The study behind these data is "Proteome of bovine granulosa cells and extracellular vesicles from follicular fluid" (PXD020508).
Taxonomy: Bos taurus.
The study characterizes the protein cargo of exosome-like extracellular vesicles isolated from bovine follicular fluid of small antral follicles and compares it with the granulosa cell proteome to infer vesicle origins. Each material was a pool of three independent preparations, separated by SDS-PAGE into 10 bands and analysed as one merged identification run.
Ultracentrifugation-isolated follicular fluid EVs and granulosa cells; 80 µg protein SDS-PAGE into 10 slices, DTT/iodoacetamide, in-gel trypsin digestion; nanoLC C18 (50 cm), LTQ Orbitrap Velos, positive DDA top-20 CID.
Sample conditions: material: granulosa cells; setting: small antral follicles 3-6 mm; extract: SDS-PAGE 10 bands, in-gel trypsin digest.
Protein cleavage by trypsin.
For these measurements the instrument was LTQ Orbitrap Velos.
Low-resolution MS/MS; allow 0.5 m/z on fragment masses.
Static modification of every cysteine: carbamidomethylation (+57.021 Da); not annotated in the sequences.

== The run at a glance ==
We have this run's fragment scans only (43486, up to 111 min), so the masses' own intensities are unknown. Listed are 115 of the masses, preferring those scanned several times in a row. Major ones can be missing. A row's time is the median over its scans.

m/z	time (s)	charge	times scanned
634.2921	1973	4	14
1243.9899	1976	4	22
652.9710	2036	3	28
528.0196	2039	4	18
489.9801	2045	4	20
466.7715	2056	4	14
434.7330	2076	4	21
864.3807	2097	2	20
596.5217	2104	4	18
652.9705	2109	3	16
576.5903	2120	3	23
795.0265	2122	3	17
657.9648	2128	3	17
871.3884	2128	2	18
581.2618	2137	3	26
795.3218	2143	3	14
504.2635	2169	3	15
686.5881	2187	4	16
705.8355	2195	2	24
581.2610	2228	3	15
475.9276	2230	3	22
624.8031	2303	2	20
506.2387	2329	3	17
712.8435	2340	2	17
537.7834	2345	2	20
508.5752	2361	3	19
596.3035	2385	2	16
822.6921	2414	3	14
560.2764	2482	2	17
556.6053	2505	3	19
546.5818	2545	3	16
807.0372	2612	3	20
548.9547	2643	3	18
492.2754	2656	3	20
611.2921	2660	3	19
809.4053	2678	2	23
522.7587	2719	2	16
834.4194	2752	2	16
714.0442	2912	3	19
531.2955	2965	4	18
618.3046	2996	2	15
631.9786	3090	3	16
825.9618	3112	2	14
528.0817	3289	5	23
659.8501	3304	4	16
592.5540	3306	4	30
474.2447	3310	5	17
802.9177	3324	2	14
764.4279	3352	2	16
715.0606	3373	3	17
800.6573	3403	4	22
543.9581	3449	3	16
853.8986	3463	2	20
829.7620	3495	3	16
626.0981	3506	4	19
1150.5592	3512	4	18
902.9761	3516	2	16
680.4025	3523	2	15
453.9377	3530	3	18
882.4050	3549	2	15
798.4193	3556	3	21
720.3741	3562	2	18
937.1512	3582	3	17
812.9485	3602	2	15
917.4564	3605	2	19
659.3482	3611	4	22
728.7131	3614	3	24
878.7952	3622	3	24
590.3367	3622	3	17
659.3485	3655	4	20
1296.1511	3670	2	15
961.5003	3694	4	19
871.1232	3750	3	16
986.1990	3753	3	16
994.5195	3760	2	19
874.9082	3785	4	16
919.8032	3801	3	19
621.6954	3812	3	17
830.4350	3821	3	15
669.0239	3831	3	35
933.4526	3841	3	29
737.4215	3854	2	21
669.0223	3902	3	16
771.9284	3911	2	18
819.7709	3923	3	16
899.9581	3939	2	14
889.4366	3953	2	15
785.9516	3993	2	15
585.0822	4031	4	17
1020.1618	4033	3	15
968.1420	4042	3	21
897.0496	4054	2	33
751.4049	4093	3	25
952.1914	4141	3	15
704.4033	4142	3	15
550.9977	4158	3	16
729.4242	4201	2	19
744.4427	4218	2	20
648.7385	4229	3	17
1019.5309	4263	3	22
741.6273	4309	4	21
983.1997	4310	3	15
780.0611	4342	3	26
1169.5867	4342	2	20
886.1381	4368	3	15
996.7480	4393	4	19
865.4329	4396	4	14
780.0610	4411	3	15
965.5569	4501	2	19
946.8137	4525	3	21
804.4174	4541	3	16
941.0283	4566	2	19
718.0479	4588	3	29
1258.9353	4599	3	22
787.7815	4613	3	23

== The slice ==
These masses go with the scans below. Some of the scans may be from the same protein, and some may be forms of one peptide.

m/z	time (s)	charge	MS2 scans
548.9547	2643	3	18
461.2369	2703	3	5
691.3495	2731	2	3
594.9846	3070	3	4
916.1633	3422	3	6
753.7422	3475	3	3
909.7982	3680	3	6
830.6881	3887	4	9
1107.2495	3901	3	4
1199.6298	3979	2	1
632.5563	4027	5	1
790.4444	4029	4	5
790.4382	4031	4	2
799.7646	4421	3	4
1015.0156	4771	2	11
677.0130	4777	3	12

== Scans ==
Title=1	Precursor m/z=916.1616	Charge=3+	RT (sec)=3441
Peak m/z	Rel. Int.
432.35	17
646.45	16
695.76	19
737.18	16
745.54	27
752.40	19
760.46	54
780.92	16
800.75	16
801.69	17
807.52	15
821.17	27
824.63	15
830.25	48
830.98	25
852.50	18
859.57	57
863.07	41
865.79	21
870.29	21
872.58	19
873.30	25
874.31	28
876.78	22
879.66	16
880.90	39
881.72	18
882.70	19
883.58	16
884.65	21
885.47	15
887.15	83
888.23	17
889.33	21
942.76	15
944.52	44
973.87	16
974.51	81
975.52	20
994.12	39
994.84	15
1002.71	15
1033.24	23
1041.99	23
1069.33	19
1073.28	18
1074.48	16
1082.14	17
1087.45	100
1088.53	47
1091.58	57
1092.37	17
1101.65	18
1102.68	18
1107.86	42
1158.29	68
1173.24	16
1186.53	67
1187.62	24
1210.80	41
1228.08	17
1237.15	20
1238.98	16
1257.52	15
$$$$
Peptide matches:
  GLVGPLEAHKEGSVDAVLDVNLTGTVR: very strong, 99%
Peak assignments: 432.35 y4 | 646.45 y6 | 745.54 b15²⁺ | 760.46 y7 | 780.92 b16²⁺ | 807.52 y23³⁺ | 830.25 b17²⁺ | 859.57 y8 | 873.30 y17²⁺ | 874.31 b9 | 887.15 b18²⁺ | 944.52 b19²⁺ | 974.51 y9 | 975.52 y9 isotope | 994.12 b20²⁺ | 1087.45 y10 | 1088.53 y10 isotope | 1107.86 b22²⁺ | 1158.29 b23²⁺ | 1186.53 y11 or b24²⁺ | 1210.80 y23²⁺ | 1237.15 b25²⁺ | 1238.98 y24²⁺ | 1257.52 y12

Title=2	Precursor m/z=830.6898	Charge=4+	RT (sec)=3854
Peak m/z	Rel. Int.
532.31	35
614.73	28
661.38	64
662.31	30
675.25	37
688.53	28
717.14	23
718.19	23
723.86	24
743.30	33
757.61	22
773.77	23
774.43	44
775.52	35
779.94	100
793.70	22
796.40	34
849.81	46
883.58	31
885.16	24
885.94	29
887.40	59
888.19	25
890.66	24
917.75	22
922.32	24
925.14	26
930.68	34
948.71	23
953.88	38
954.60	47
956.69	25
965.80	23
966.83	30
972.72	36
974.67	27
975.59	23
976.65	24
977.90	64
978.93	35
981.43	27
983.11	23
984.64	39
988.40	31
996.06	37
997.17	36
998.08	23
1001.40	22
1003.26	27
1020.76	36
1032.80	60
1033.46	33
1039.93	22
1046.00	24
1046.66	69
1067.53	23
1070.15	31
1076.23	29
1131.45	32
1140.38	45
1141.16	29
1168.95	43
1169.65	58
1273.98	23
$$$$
Peptide matches:
  LASDPSQSFKVYATLRDLASQGPLLEAAQSR: very strong, 99%
Peak assignments: 532.31 y5 | 661.38 y6 | 662.31 y6 isotope | 774.43 y7 | 849.81 b24³⁺ | 887.40 y8 or b25³⁺ | 984.64 y9 | 1032.80 b19²⁺ | 1046.00 y29³⁺ | 1076.23 b20²⁺ | 1140.38 b21²⁺ | 1168.95 b22²⁺ | 1169.65 y11 | 1273.98 b24²⁺

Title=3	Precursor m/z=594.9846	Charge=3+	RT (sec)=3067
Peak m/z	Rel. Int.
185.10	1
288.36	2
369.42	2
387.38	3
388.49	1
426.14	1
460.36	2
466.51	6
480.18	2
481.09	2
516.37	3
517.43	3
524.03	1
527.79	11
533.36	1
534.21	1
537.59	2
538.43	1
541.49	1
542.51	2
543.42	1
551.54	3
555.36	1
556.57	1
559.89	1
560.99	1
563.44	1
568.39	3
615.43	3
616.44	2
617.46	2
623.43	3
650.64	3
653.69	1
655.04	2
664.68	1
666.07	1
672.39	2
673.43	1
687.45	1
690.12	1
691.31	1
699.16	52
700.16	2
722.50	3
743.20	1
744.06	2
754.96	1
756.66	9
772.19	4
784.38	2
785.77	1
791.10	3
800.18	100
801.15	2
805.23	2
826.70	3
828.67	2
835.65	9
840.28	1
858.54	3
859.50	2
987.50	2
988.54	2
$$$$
Peptide matches:
  LASDPSQSFKVYATLR: very strong, 99%
Peak assignments: 387.38 b4 | 388.49 b4 isotope | 527.79 y14-H2O³⁺ | 623.43 y5 | 650.64 y11²⁺ | 699.16 y12²⁺ | 722.50 y6 | 756.66 y13²⁺ | 791.10 y14-H2O²⁺ | 800.18 y14²⁺ | 835.65 y15²⁺

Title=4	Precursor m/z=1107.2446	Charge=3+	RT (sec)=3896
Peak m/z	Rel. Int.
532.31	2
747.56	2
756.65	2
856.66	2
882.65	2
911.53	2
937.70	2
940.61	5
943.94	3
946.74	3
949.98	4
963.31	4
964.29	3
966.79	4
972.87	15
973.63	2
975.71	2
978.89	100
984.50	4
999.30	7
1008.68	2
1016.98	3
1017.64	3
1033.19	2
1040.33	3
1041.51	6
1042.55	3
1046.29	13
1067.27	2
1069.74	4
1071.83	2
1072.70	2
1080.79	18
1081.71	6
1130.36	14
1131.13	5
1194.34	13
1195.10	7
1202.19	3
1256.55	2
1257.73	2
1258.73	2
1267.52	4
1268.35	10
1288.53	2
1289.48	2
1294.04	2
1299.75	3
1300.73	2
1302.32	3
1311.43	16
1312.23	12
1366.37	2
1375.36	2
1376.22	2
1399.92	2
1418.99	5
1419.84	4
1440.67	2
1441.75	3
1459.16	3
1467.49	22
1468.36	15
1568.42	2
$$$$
The same neutral mass as scan 2, in a different charge state. The peaks in common include that scan's y5, y9 and y29³⁺.
Peptide matches:
  LASDPSQSFKVYATLRDLASQGPLLEAAQSR: very strong, 99%
Peak assignments: 532.31 y5 | 856.66 y16²⁺ | 972.87 y27-H2O³⁺ or y27-NH3³⁺ | 978.89 y27³⁺ | 984.50 y9 | 999.30 y19²⁺ | 1041.51 y10 | 1042.55 y10 isotope | 1046.29 y29³⁺ | 1080.79 y20²⁺ | 1130.36 y21²⁺ | 1194.34 y22²⁺ | 1256.55 y12 | 1257.73 y12 isotope | 1311.43 y24²⁺ | 1375.36 y25²⁺ | 1418.99 y26²⁺ | 1440.67 y14 | 1467.49 y27²⁺ | 1568.42 y29²⁺

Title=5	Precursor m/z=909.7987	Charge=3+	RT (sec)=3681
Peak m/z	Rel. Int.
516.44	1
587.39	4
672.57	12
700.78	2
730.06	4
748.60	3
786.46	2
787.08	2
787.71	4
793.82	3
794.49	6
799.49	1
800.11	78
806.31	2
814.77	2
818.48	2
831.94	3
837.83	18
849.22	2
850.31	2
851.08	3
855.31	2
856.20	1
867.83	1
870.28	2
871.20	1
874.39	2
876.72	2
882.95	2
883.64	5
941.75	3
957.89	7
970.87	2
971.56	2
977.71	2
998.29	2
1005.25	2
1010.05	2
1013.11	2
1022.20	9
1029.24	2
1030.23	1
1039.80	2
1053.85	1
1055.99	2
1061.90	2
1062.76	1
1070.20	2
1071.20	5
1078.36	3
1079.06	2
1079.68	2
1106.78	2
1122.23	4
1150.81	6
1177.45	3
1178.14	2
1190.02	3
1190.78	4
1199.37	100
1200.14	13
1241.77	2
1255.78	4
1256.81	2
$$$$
Peptide matches:
  GCLPGSLETLQLDVRDADSIAAAQAR: very strong, 99%
Peak assignments: 587.39 y6 | 672.57 y13²⁺ | 730.06 y14²⁺ | 800.11 y23³⁺ | 837.83 y24³⁺ | 1022.20 y19²⁺ | 1071.20 b20²⁺ | 1122.23 y21²⁺ | 1150.81 y22²⁺ | 1199.37 y23²⁺ | 1255.78 y24²⁺

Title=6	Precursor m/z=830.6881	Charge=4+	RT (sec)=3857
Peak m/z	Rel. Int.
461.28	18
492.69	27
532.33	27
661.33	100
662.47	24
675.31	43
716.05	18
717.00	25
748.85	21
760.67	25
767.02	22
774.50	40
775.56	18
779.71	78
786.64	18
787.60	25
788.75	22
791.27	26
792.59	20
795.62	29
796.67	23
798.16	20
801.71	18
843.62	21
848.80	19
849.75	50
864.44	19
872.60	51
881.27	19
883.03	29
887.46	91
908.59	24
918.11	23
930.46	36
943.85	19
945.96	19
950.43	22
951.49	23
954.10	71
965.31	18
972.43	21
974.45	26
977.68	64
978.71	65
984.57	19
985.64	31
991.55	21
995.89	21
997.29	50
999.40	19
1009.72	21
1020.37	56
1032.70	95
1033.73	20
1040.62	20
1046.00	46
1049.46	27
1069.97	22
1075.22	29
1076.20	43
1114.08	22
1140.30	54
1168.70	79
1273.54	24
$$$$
The same precursor as scan 2 and at about the same time. Recurring here: scan 2's b22²⁺, b24²⁺, b24³⁺, y5, y6, y7, y9 and y29³⁺.
Peptide matches:
  LASDPSQSFKVYATLRDLASQGPLLEAAQSR: very strong, 99%
Peak assignments: 461.28 y4 | 532.33 y5 | 661.33 y6 | 760.67 b21³⁺ | 774.50 y7 | 775.56 y7 isotope | 779.71 b22³⁺ | 849.75 b24³⁺ | 883.03 b16²⁺ | 887.46 y8 | 930.46 b26³⁺ | 954.10 b27³⁺ | 977.68 b28³⁺ | 978.71 y27³⁺ | 984.57 y9 | 997.29 b18²⁺ | 999.40 y19²⁺ | 1020.37 b29³⁺ | 1032.70 b19²⁺ | 1046.00 y29³⁺ | 1049.46 b30³⁺ | 1076.20 b20²⁺ | 1140.30 b21²⁺ | 1168.70 b22²⁺ | 1273.54 b24²⁺

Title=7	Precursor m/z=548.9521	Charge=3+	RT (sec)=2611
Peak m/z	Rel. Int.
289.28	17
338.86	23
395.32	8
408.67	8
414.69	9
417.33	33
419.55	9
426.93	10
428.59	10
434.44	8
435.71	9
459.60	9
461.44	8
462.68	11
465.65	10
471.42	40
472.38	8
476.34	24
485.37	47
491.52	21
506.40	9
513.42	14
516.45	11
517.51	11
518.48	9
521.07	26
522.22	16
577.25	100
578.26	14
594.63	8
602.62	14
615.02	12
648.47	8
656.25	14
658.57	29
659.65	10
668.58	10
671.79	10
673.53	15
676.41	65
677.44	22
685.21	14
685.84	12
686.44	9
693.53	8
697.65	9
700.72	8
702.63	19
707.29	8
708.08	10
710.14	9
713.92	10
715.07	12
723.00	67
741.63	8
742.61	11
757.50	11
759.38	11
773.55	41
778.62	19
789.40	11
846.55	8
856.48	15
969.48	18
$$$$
Peptide matches:
  VTEGRVDVLVCNAGR: very strong, 99%
Peak assignments: 338.86 y6²⁺ | 395.32 y7²⁺ | 417.33 y4 | 485.37 b9²⁺ | 577.25 y5 | 578.26 y5 isotope | 615.02 b11²⁺ | 658.57 y12²⁺ | 671.79 b12²⁺ | 676.41 y6 | 677.44 y6 isotope | 707.29 b13²⁺ | 723.00 y13²⁺ | 757.50 b7 | 773.55 y14²⁺ | 789.40 y7 | 856.48 b8 | 969.48 b9

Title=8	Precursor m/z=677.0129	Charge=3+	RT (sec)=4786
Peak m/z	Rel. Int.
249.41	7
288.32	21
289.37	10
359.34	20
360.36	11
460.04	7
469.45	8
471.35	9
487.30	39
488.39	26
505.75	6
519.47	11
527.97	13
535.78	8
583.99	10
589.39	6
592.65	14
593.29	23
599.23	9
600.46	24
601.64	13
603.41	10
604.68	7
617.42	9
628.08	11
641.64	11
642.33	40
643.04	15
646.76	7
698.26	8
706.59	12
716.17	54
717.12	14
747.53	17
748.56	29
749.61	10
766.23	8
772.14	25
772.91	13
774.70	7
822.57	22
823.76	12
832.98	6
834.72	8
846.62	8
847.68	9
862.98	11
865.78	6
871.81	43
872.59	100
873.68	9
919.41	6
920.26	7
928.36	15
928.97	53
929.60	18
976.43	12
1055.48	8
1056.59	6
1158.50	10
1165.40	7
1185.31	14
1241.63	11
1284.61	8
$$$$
Peptide matches:
  EAGQDPEEVVEVFLQALR: very strong, 99%
Peak assignments: 288.32 y2 | 359.34 y3 | 469.45 b9-H2O²⁺ or y4-H2O | 487.30 y4 | 527.97 b10²⁺ | 592.65 b11²⁺ | 600.46 y5 | 643.04 y11-H2O²⁺ | 706.59 b13-H2O²⁺ | 747.53 y6 | 772.14 b14²⁺ | 822.57 y14²⁺ | 846.62 y7 | 871.81 b16²⁺ | 928.36 b17²⁺

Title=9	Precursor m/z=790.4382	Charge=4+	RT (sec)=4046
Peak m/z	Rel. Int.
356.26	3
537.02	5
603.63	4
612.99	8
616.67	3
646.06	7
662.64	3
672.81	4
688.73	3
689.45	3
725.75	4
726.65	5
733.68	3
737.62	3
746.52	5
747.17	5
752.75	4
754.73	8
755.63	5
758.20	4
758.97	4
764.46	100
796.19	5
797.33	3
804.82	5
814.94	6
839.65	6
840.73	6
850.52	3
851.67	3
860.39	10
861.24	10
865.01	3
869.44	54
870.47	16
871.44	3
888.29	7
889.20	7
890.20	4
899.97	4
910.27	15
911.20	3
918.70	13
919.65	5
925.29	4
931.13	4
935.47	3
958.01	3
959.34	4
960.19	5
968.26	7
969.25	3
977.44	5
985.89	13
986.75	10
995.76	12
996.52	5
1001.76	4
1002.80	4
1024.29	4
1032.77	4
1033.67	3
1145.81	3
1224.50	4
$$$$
Peptide matches:
  VIREAGQDPEEVVEVFLQALRAPRPALR: strong, 90%
Peak assignments: 754.73 y13²⁺ or b7 | 764.46 y20³⁺ | 860.39 y15-H2O²⁺ or y15-NH3²⁺ | 869.44 b8 | 870.47 b8 isotope | 918.70 y16²⁺ | 968.26 y17²⁺ | 995.76 b27³⁺ | 1145.81 y20²⁺ | 1224.50 b11

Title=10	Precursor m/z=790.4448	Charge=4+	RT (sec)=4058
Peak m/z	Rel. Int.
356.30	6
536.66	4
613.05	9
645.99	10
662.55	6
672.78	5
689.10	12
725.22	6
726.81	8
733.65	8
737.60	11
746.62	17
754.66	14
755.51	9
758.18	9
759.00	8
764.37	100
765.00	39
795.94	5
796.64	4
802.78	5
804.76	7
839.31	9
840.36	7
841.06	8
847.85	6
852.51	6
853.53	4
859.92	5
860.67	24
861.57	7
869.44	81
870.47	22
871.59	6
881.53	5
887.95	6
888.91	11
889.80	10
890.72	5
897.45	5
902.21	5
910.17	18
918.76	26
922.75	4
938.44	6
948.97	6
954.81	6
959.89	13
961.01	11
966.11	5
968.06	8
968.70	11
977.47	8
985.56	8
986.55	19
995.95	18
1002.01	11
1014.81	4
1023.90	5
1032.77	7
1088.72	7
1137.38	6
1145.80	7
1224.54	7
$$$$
The same precursor as scan 9 and at about the same time. Shared peaks include that scan's b8, b11, b27³⁺, y16²⁺, y17²⁺, y20²⁺ and y20³⁺.
Peptide matches:
  VIREAGQDPEEVVEVFLQALRAPRPALR: strong, 90%
Peak assignments: 613.05 b11²⁺ or y16³⁺ | 645.99 y17³⁺ | 689.10 y18³⁺ | 764.37 y20³⁺ | 804.76 y14²⁺ | 852.51 b8-NH3 | 853.53 b8-NH3 isotope | 869.44 b8 | 870.47 b8 isotope | 918.76 y16²⁺ | 968.06 y17²⁺ | 995.95 b27³⁺ | 1145.80 y20²⁺ | 1224.54 b11

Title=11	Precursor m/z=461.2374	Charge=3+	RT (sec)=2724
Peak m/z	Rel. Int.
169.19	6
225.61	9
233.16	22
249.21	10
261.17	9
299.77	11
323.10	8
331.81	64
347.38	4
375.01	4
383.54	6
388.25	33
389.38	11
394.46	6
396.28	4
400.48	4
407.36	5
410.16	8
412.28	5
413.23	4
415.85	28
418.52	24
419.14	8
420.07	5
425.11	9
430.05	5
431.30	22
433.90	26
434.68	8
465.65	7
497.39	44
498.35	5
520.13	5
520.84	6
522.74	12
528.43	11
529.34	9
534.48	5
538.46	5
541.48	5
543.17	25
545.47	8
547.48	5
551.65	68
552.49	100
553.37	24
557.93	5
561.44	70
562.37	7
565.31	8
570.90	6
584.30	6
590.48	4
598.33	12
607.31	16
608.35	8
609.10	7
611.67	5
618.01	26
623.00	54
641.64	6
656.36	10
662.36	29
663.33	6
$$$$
Peptide matches:
  M[+15.9949]LQAFLPDM[+15.9949]KR: very strong, 99%
Peak assignments: 225.61 y3²⁺ | 233.16 a2 | 261.17 b2 | 331.81 y5²⁺ | 388.25 y6²⁺ | 497.39 y8²⁺ | 561.44 y9²⁺ | 565.31 y4 | 607.31 b5 | 608.35 b5 isotope | 618.01 y10²⁺ | 662.36 y5 | 663.33 y5 isotope

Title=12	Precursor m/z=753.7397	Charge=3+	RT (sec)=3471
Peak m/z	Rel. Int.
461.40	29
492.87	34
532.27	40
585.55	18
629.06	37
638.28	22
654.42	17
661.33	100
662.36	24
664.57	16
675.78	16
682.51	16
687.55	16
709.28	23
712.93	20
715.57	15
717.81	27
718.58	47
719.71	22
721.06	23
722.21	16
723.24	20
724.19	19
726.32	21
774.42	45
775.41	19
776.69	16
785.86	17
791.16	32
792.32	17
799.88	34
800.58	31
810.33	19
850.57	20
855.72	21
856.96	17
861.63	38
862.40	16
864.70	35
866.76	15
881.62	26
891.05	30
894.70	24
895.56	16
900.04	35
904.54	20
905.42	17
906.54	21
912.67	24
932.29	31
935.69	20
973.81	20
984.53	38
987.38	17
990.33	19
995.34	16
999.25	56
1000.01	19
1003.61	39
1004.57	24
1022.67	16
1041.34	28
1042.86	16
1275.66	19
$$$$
Relative to scan 4, the neutral mass is about 1060.51 Da lighter. Shared peaks include that scan's y5, y9 and y19²⁺. Shifted by that mass, divided by the ion's charge: scan 4's y22²⁺ to 664.57 (y13²⁺ here).
Peptide matches:
  VYATLRDLASQGPLLEAAQSR: very strong, 99%
Peak assignments: 492.87 y9²⁺ | 532.27 y5 | 585.55 y11²⁺ | 629.06 y12²⁺ | 638.28 b12²⁺ | 661.33 y6 | 662.36 y6 isotope | 664.57 y13²⁺ | 721.06 y14²⁺ or y20³⁺ | 774.42 y7 | 775.41 y7 isotope | 791.16 b15-H2O²⁺ | 799.88 b15²⁺ | 864.70 b16²⁺ | 891.05 b17-H2O²⁺ | 900.04 b17²⁺ | 935.69 b18²⁺ | 984.53 y9 | 999.25 y19²⁺ | 1003.61 b9 | 1004.57 b9 isotope | 1275.66 b12

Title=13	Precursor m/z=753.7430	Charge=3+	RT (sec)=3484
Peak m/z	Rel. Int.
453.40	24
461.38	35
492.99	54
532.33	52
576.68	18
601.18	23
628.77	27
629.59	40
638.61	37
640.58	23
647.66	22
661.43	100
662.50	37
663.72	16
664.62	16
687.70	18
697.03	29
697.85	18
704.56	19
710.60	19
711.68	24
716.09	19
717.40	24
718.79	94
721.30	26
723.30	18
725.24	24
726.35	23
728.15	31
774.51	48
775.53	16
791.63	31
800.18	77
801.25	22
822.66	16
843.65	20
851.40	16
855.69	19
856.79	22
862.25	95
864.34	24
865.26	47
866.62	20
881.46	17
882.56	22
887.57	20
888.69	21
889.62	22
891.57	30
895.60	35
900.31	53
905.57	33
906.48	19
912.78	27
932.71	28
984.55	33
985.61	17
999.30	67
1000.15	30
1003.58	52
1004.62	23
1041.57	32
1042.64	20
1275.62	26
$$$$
The same precursor as scan 12 and at about the same time. Shared peaks include that scan's b17²⁺, y5, y6, y7, y9, y9²⁺, y12²⁺ and y19²⁺.
Peptide matches:
  VYATLRDLASQGPLLEAAQSR: very strong, 99%
Peak assignments: 461.38 y4 | 492.99 y9²⁺ | 532.33 y5 | 628.77 y12²⁺ | 638.61 b12²⁺ | 661.43 y6 | 662.50 y6 isotope | 704.56 b6 | 721.30 y14²⁺ | 774.51 y7 | 775.53 y7 isotope | 800.18 b15²⁺ | 855.69 b16-H2O²⁺ | 856.79 y16²⁺ | 887.57 y8 | 900.31 b17²⁺ | 932.71 b8 | 984.55 y9 | 999.30 y19²⁺ | 1003.58 b9 | 1004.62 b9 isotope | 1041.57 y10 | 1042.64 y10 isotope | 1275.62 b12

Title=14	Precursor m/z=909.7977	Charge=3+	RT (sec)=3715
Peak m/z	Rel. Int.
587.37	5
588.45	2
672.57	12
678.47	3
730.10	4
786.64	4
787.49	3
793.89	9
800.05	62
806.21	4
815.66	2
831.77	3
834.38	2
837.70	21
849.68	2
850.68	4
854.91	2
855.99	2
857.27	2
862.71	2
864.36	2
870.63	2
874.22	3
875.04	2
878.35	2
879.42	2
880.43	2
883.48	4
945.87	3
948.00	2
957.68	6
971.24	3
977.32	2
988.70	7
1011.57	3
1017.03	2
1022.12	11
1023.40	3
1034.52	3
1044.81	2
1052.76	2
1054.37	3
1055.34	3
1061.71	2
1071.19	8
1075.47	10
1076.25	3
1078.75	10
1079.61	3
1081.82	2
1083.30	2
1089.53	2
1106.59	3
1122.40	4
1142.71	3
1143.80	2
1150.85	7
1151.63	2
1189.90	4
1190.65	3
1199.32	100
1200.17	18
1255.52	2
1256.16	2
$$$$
The same precursor as scan 5. Recurring here: scan 5's b20²⁺, y6, y13²⁺, y19²⁺, y23²⁺, y23³⁺ and y24³⁺.
Peptide matches:
  GCLPGSLETLQLDVRDADSIAAAQAR: very strong, 99%
Peak assignments: 587.37 y6 | 588.45 y6 isotope | 672.57 y13²⁺ | 793.89 y23-H2O³⁺ | 800.05 y23³⁺ | 837.70 y24³⁺ | 1022.12 y19²⁺ | 1071.19 b20²⁺ | 1078.75 y20²⁺ | 1199.32 y23²⁺

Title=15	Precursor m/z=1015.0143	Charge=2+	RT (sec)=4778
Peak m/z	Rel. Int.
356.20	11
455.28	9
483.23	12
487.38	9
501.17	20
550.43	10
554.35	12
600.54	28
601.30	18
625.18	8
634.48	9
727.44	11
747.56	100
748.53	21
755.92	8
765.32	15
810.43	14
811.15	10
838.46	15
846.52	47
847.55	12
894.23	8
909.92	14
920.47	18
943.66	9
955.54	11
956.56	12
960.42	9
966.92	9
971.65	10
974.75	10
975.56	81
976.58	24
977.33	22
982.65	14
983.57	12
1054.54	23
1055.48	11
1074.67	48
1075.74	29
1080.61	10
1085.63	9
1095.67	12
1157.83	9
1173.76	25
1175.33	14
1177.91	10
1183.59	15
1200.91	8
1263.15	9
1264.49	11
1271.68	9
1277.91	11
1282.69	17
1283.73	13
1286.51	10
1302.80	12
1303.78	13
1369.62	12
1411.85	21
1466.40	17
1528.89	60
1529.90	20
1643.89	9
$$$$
The same neutral mass as scan 8, at another charge and at about the same time. Recurring here: scan 8's y4, y5, y6 and y7.
Peptide matches:
  EAGQDPEEVVEVFLQALR: very strong, 99%
Peak assignments: 483.23 b5-H2O | 487.38 y4 | 501.17 b5 | 600.54 y5 | 727.44 b7 | 747.56 y6 | 748.53 y6 isotope | 765.32 y13²⁺ | 838.46 b8-H2O | 846.52 y7 | 847.55 y7 isotope | 955.54 b9 | 975.56 y8 | 976.58 y8 isotope | 1054.54 b10 | 1055.48 b10 isotope | 1074.67 y9 | 1075.74 y9 isotope | 1173.76 y10 | 1183.59 b11 | 1264.49 b12-H2O | 1282.69 b12 | 1283.73 b12 isotope | 1302.80 y11 | 1528.89 y13 | 1529.90 y13 isotope | 1643.89 y14

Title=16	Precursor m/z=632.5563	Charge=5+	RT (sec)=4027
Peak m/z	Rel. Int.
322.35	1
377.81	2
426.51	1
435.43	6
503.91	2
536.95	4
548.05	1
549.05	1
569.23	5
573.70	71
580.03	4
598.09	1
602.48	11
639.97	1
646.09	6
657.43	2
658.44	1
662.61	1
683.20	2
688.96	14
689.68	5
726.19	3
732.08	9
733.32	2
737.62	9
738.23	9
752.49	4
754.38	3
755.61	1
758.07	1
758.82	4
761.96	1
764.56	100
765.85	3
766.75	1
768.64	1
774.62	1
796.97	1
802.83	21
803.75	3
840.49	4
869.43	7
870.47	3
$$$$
The same neutral mass as scan 10, at another charge. Shared peaks include scan 10's b8, y18³⁺ and y20³⁺.
Peptide matches:
  VIREAGQDPEEVVEVFLQALRAPRPALR: strong, 90%
Peak assignments: 435.43 b8²⁺ | 569.23 b5 | 573.70 y15-H2O³⁺ | 688.96 y18³⁺ | 732.08 y19³⁺ | 754.38 b7 | 764.56 y20³⁺ | 802.83 y21³⁺ | 869.43 b8 | 870.47 b8 isotope

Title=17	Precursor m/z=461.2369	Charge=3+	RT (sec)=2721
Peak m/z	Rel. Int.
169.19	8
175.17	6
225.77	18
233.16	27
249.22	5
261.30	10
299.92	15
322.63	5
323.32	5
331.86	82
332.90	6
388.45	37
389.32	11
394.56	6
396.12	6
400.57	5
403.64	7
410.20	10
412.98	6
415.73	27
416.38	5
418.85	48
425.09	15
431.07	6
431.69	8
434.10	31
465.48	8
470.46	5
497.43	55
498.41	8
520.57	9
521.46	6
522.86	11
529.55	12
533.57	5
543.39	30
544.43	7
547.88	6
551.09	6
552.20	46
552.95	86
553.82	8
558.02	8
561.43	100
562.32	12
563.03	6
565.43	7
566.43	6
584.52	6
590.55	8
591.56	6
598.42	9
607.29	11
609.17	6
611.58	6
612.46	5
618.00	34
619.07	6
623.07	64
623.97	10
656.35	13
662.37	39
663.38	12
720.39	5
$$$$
The same precursor as scan 11 and at about the same time. Shared peaks include scan 11's y3²⁺, y4, y5, y5²⁺, y6²⁺, y8²⁺, y9²⁺ and y10²⁺.
Peptide matches:
  M[+15.9949]LQAFLPDM[+15.9949]KR: very strong, 99%
Peak assignments: 175.17 y1 | 225.77 y3²⁺ | 233.16 a2 | 261.30 b2 | 331.86 y5²⁺ | 388.45 y6²⁺ | 497.43 y8²⁺ | 561.43 y9²⁺ | 565.43 y4 | 607.29 b5 | 618.00 y10²⁺ | 662.37 y5 | 663.38 y5 isotope | 720.39 b6

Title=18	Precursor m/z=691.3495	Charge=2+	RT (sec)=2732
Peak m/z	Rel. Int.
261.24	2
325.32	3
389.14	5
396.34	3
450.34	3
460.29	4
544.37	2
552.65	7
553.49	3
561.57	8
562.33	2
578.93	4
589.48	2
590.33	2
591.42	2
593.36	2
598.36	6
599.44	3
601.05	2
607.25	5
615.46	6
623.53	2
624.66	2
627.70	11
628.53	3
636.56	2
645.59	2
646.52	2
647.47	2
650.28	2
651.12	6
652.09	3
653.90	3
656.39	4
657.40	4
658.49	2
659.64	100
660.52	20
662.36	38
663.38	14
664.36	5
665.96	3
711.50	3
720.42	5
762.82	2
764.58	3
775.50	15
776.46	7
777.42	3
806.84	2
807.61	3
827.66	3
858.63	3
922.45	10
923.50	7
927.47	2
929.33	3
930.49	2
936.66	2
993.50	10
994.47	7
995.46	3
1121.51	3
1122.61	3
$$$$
Same neutral mass as scan 17, in a different charge state and at about the same time. Recurring here: that scan's b2, b5, b6 and y5.
Peptide matches:
  M[+15.9949]LQAFLPDM[+15.9949]KR: very strong, 99%
Peak assignments: 261.24 b2 | 389.14 b3 | 450.34 y3 | 460.29 b4 | 607.25 b5 | 662.36 y5 | 663.38 y5 isotope | 720.42 b6 | 775.50 y6 | 776.46 y6 isotope | 922.45 y7 | 923.50 y7 isotope | 993.50 y8 | 994.47 y8 isotope | 1121.51 y9

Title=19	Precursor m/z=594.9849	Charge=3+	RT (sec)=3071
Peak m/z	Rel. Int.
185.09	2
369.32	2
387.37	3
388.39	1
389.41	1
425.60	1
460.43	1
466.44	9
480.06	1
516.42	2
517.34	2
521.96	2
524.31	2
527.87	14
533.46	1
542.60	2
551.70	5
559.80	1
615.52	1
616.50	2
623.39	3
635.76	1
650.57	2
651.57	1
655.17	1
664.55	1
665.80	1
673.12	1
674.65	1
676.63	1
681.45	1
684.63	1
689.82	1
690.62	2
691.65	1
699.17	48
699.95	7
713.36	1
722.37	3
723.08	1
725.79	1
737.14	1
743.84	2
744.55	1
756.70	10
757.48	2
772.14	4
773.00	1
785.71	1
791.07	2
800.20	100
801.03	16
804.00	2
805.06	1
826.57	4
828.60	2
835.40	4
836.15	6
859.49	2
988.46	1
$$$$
The same precursor as scan 3 and at about the same time. Shared peaks include scan 3's b4, y5, y6, y11²⁺, y13²⁺, y14²⁺ and y15²⁺.
Peptide matches:
  LASDPSQSFKVYATLR: very strong, 99%
Peak assignments: 387.37 b4 | 388.39 b4 isotope | 466.44 y12³⁺ | 527.87 y14-H2O³⁺ | 623.39 y5 | 650.57 y11²⁺ | 699.17 y12²⁺ or b7 | 722.37 y6 | 756.70 y13²⁺ | 791.07 y14-H2O²⁺ | 800.20 y14²⁺ | 826.57 y15-H2O²⁺ | 835.40 y15²⁺

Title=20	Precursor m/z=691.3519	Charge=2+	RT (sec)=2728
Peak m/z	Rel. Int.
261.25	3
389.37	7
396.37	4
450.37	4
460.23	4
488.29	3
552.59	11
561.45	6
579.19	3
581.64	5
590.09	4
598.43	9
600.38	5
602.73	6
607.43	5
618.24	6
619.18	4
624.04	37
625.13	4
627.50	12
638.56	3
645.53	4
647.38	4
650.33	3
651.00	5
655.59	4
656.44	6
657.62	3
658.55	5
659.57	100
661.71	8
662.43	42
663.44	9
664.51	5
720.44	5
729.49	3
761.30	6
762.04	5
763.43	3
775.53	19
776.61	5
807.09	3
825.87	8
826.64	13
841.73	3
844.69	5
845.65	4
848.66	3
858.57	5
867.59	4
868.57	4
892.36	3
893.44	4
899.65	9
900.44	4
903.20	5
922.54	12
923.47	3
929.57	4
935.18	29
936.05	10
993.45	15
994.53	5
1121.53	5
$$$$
Same neutral mass as scan 17, in a different charge state and at about the same time. Shared peaks include that scan's b2, b5, b6 and y5.
Peptide matches:
  M[+15.9949]LQAFLPDM[+15.9949]KR: very strong, 99%
Peak assignments: 261.25 b2 | 389.37 b3 | 450.37 y3 | 460.23 b4 | 552.59 y9-H2O²⁺ | 607.43 b5 | 662.43 y5 | 663.44 y5 isotope | 720.44 b6 | 775.53 y6 | 776.61 y6 isotope | 922.54 y7 | 923.47 y7 isotope | 993.45 y8 | 994.53 y8 isotope

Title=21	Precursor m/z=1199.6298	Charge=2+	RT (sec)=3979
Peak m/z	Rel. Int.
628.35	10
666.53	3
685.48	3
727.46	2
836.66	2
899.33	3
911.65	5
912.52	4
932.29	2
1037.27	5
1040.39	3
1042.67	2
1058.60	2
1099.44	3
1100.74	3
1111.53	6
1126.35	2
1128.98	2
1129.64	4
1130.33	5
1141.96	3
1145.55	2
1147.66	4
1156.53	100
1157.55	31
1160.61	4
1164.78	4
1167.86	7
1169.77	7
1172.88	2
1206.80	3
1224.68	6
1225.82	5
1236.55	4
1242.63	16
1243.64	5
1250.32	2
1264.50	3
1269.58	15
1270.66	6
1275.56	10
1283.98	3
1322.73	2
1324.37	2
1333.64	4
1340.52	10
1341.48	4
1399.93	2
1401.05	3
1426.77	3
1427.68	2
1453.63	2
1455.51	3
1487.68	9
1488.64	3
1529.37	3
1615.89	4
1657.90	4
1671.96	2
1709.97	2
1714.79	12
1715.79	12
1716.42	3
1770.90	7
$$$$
Peptide matches:
  ILVTGSIGGLM[+15.9949]ALPFNAVYCASK: strong, 90%
Peak assignments: 628.35 y5 | 666.53 b7-H2O | 727.46 y6 | 911.65 b10 | 1058.60 b11 | 1111.53 b12-H2O | 1129.64 b12 | 1156.53 y10 | 1157.55 y10 isotope | 1224.68 b13-H2O | 1225.82 b13-H2O isotope | 1242.63 b13 | 1243.64 b13 isotope | 1269.58 y11 | 1270.66 y11 isotope | 1340.52 y12 | 1341.48 y12 isotope | 1487.68 y13 | 1488.64 y13 isotope | 1657.90 y15 | 1671.96 b17 | 1714.79 y16 | 1715.79 y16 isotope | 1770.90 b18

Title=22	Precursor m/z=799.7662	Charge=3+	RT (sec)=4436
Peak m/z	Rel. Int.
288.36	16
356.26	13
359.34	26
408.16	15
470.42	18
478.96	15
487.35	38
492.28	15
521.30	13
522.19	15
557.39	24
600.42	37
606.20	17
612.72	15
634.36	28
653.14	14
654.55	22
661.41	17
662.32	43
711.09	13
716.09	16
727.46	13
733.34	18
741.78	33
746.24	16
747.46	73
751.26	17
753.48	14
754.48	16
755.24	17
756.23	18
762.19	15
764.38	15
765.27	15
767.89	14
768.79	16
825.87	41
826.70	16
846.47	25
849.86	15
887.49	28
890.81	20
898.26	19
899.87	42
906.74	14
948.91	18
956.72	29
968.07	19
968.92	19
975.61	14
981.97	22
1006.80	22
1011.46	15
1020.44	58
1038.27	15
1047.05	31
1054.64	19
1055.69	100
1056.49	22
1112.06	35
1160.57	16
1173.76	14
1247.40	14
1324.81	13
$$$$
Against scan 8, this peptide measures about 368.26 Da heavier. Shared peaks include that scan's y2, y3, y4, y5, y6 and y7. Shifted by that mass, divided by the ion's charge: that scan's b16²⁺ to 1055.69 (b19²⁺ here), b17²⁺ to 1112.06 (b20²⁺ here).
Peptide matches:
  VIREAGQDPEEVVEVFLQALR: very strong, 99%
Peak assignments: 288.36 y2 | 359.34 y3 | 487.35 y4 | 600.42 y5 | 612.72 b11²⁺ | 662.32 b12²⁺ | 747.46 y6 | 754.48 b7 | 765.27 y13²⁺ | 825.87 b15²⁺ | 846.47 y7 | 899.87 b16²⁺ | 975.61 y8 | 1020.44 b18²⁺ | 1055.69 b19²⁺ | 1112.06 b20²⁺ | 1173.76 y10

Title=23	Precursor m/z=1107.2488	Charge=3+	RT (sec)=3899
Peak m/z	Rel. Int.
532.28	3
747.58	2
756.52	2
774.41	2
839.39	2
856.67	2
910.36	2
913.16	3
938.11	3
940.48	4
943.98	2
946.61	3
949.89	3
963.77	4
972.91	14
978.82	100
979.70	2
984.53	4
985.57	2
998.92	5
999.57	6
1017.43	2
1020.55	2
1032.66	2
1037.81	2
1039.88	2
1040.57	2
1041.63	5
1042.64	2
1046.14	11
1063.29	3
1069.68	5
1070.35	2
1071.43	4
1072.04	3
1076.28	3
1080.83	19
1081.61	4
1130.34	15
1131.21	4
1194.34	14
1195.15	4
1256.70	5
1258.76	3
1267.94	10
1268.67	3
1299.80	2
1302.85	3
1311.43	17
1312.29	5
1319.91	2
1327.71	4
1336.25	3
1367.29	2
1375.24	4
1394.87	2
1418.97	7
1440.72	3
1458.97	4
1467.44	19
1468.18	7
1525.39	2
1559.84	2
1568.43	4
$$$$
The same neutral mass as scan 6, at another charge. Recurring here: that scan's b20²⁺, y5, y7, y9, y27³⁺ and y29³⁺.
Peptide matches:
  LASDPSQSFKVYATLRDLASQGPLLEAAQSR: very strong, 99%
Peak assignments: 532.28 y5 | 774.41 y7 | 856.67 y16²⁺ | 913.16 y17²⁺ | 963.77 y18²⁺ | 972.91 y27-H2O³⁺ or y27-NH3³⁺ | 978.82 y27³⁺ | 984.53 y9 | 985.57 y9 isotope | 1041.63 y10 | 1042.64 y10 isotope | 1046.14 y29³⁺ | 1076.28 b20²⁺ | 1080.83 y20²⁺ | 1130.34 y21²⁺ | 1194.34 y22²⁺ | 1256.70 y12 | 1267.94 y23²⁺ | 1311.43 y24²⁺ | 1327.71 y13 | 1375.24 y25²⁺ | 1418.97 y26²⁺ | 1440.72 y14 | 1467.44 y27²⁺ | 1568.43 y29²⁺

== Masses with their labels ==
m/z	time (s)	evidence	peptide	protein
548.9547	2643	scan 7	VTEGRVDVLVCNAGR	HSD17B1
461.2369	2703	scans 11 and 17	M[+15.9949]LQAFLPDM[+15.9949]KR	HSD17B1
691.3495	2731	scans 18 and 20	M[+15.9949]LQAFLPDM[+15.9949]KR	HSD17B1
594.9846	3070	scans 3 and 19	LASDPSQSFKVYATLR	HSD17B1
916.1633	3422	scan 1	GLVGPLEAHKEGSVDAVLDVNLTGTVR	HSD17B1
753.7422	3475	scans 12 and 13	VYATLRDLASQGPLLEAAQSR	HSD17B1
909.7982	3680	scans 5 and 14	GCLPGSLETLQLDVRDADSIAAAQAR	HSD17B1
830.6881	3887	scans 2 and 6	LASDPSQSFKVYATLRDLASQGPLLEAAQSR	HSD17B1
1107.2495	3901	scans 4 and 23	LASDPSQSFKVYATLRDLASQGPLLEAAQSR	HSD17B1
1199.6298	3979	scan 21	ILVTGSIGGLM[+15.9949]ALPFNAVYCASK	HSD17B1
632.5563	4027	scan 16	VIREAGQDPEEVVEVFLQALRAPRPALR	HSD17B1
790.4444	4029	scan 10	VIREAGQDPEEVVEVFLQALRAPRPALR	HSD17B1
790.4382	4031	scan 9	VIREAGQDPEEVVEVFLQALRAPRPALR	HSD17B1
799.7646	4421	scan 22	VIREAGQDPEEVVEVFLQALR	HSD17B1
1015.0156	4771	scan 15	EAGQDPEEVVEVFLQALR	HSD17B1
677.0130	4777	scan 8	EAGQDPEEVVEVFLQALR	HSD17B1

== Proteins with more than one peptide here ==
- Scans 1, 2, 3, 4, 5, 6, 7, 8, 9, 10, 11, 12, 13, 14, 15, 16, 17, 18, 19, 20, 21, 22 and 23: 11 peptides of Hydroxysteroid (17-beta) dehydrogenase 1 (HSD17B1, Q1JQD0). These scans cover residues 23-132, 138-160 and 226-253 of its 317 residues.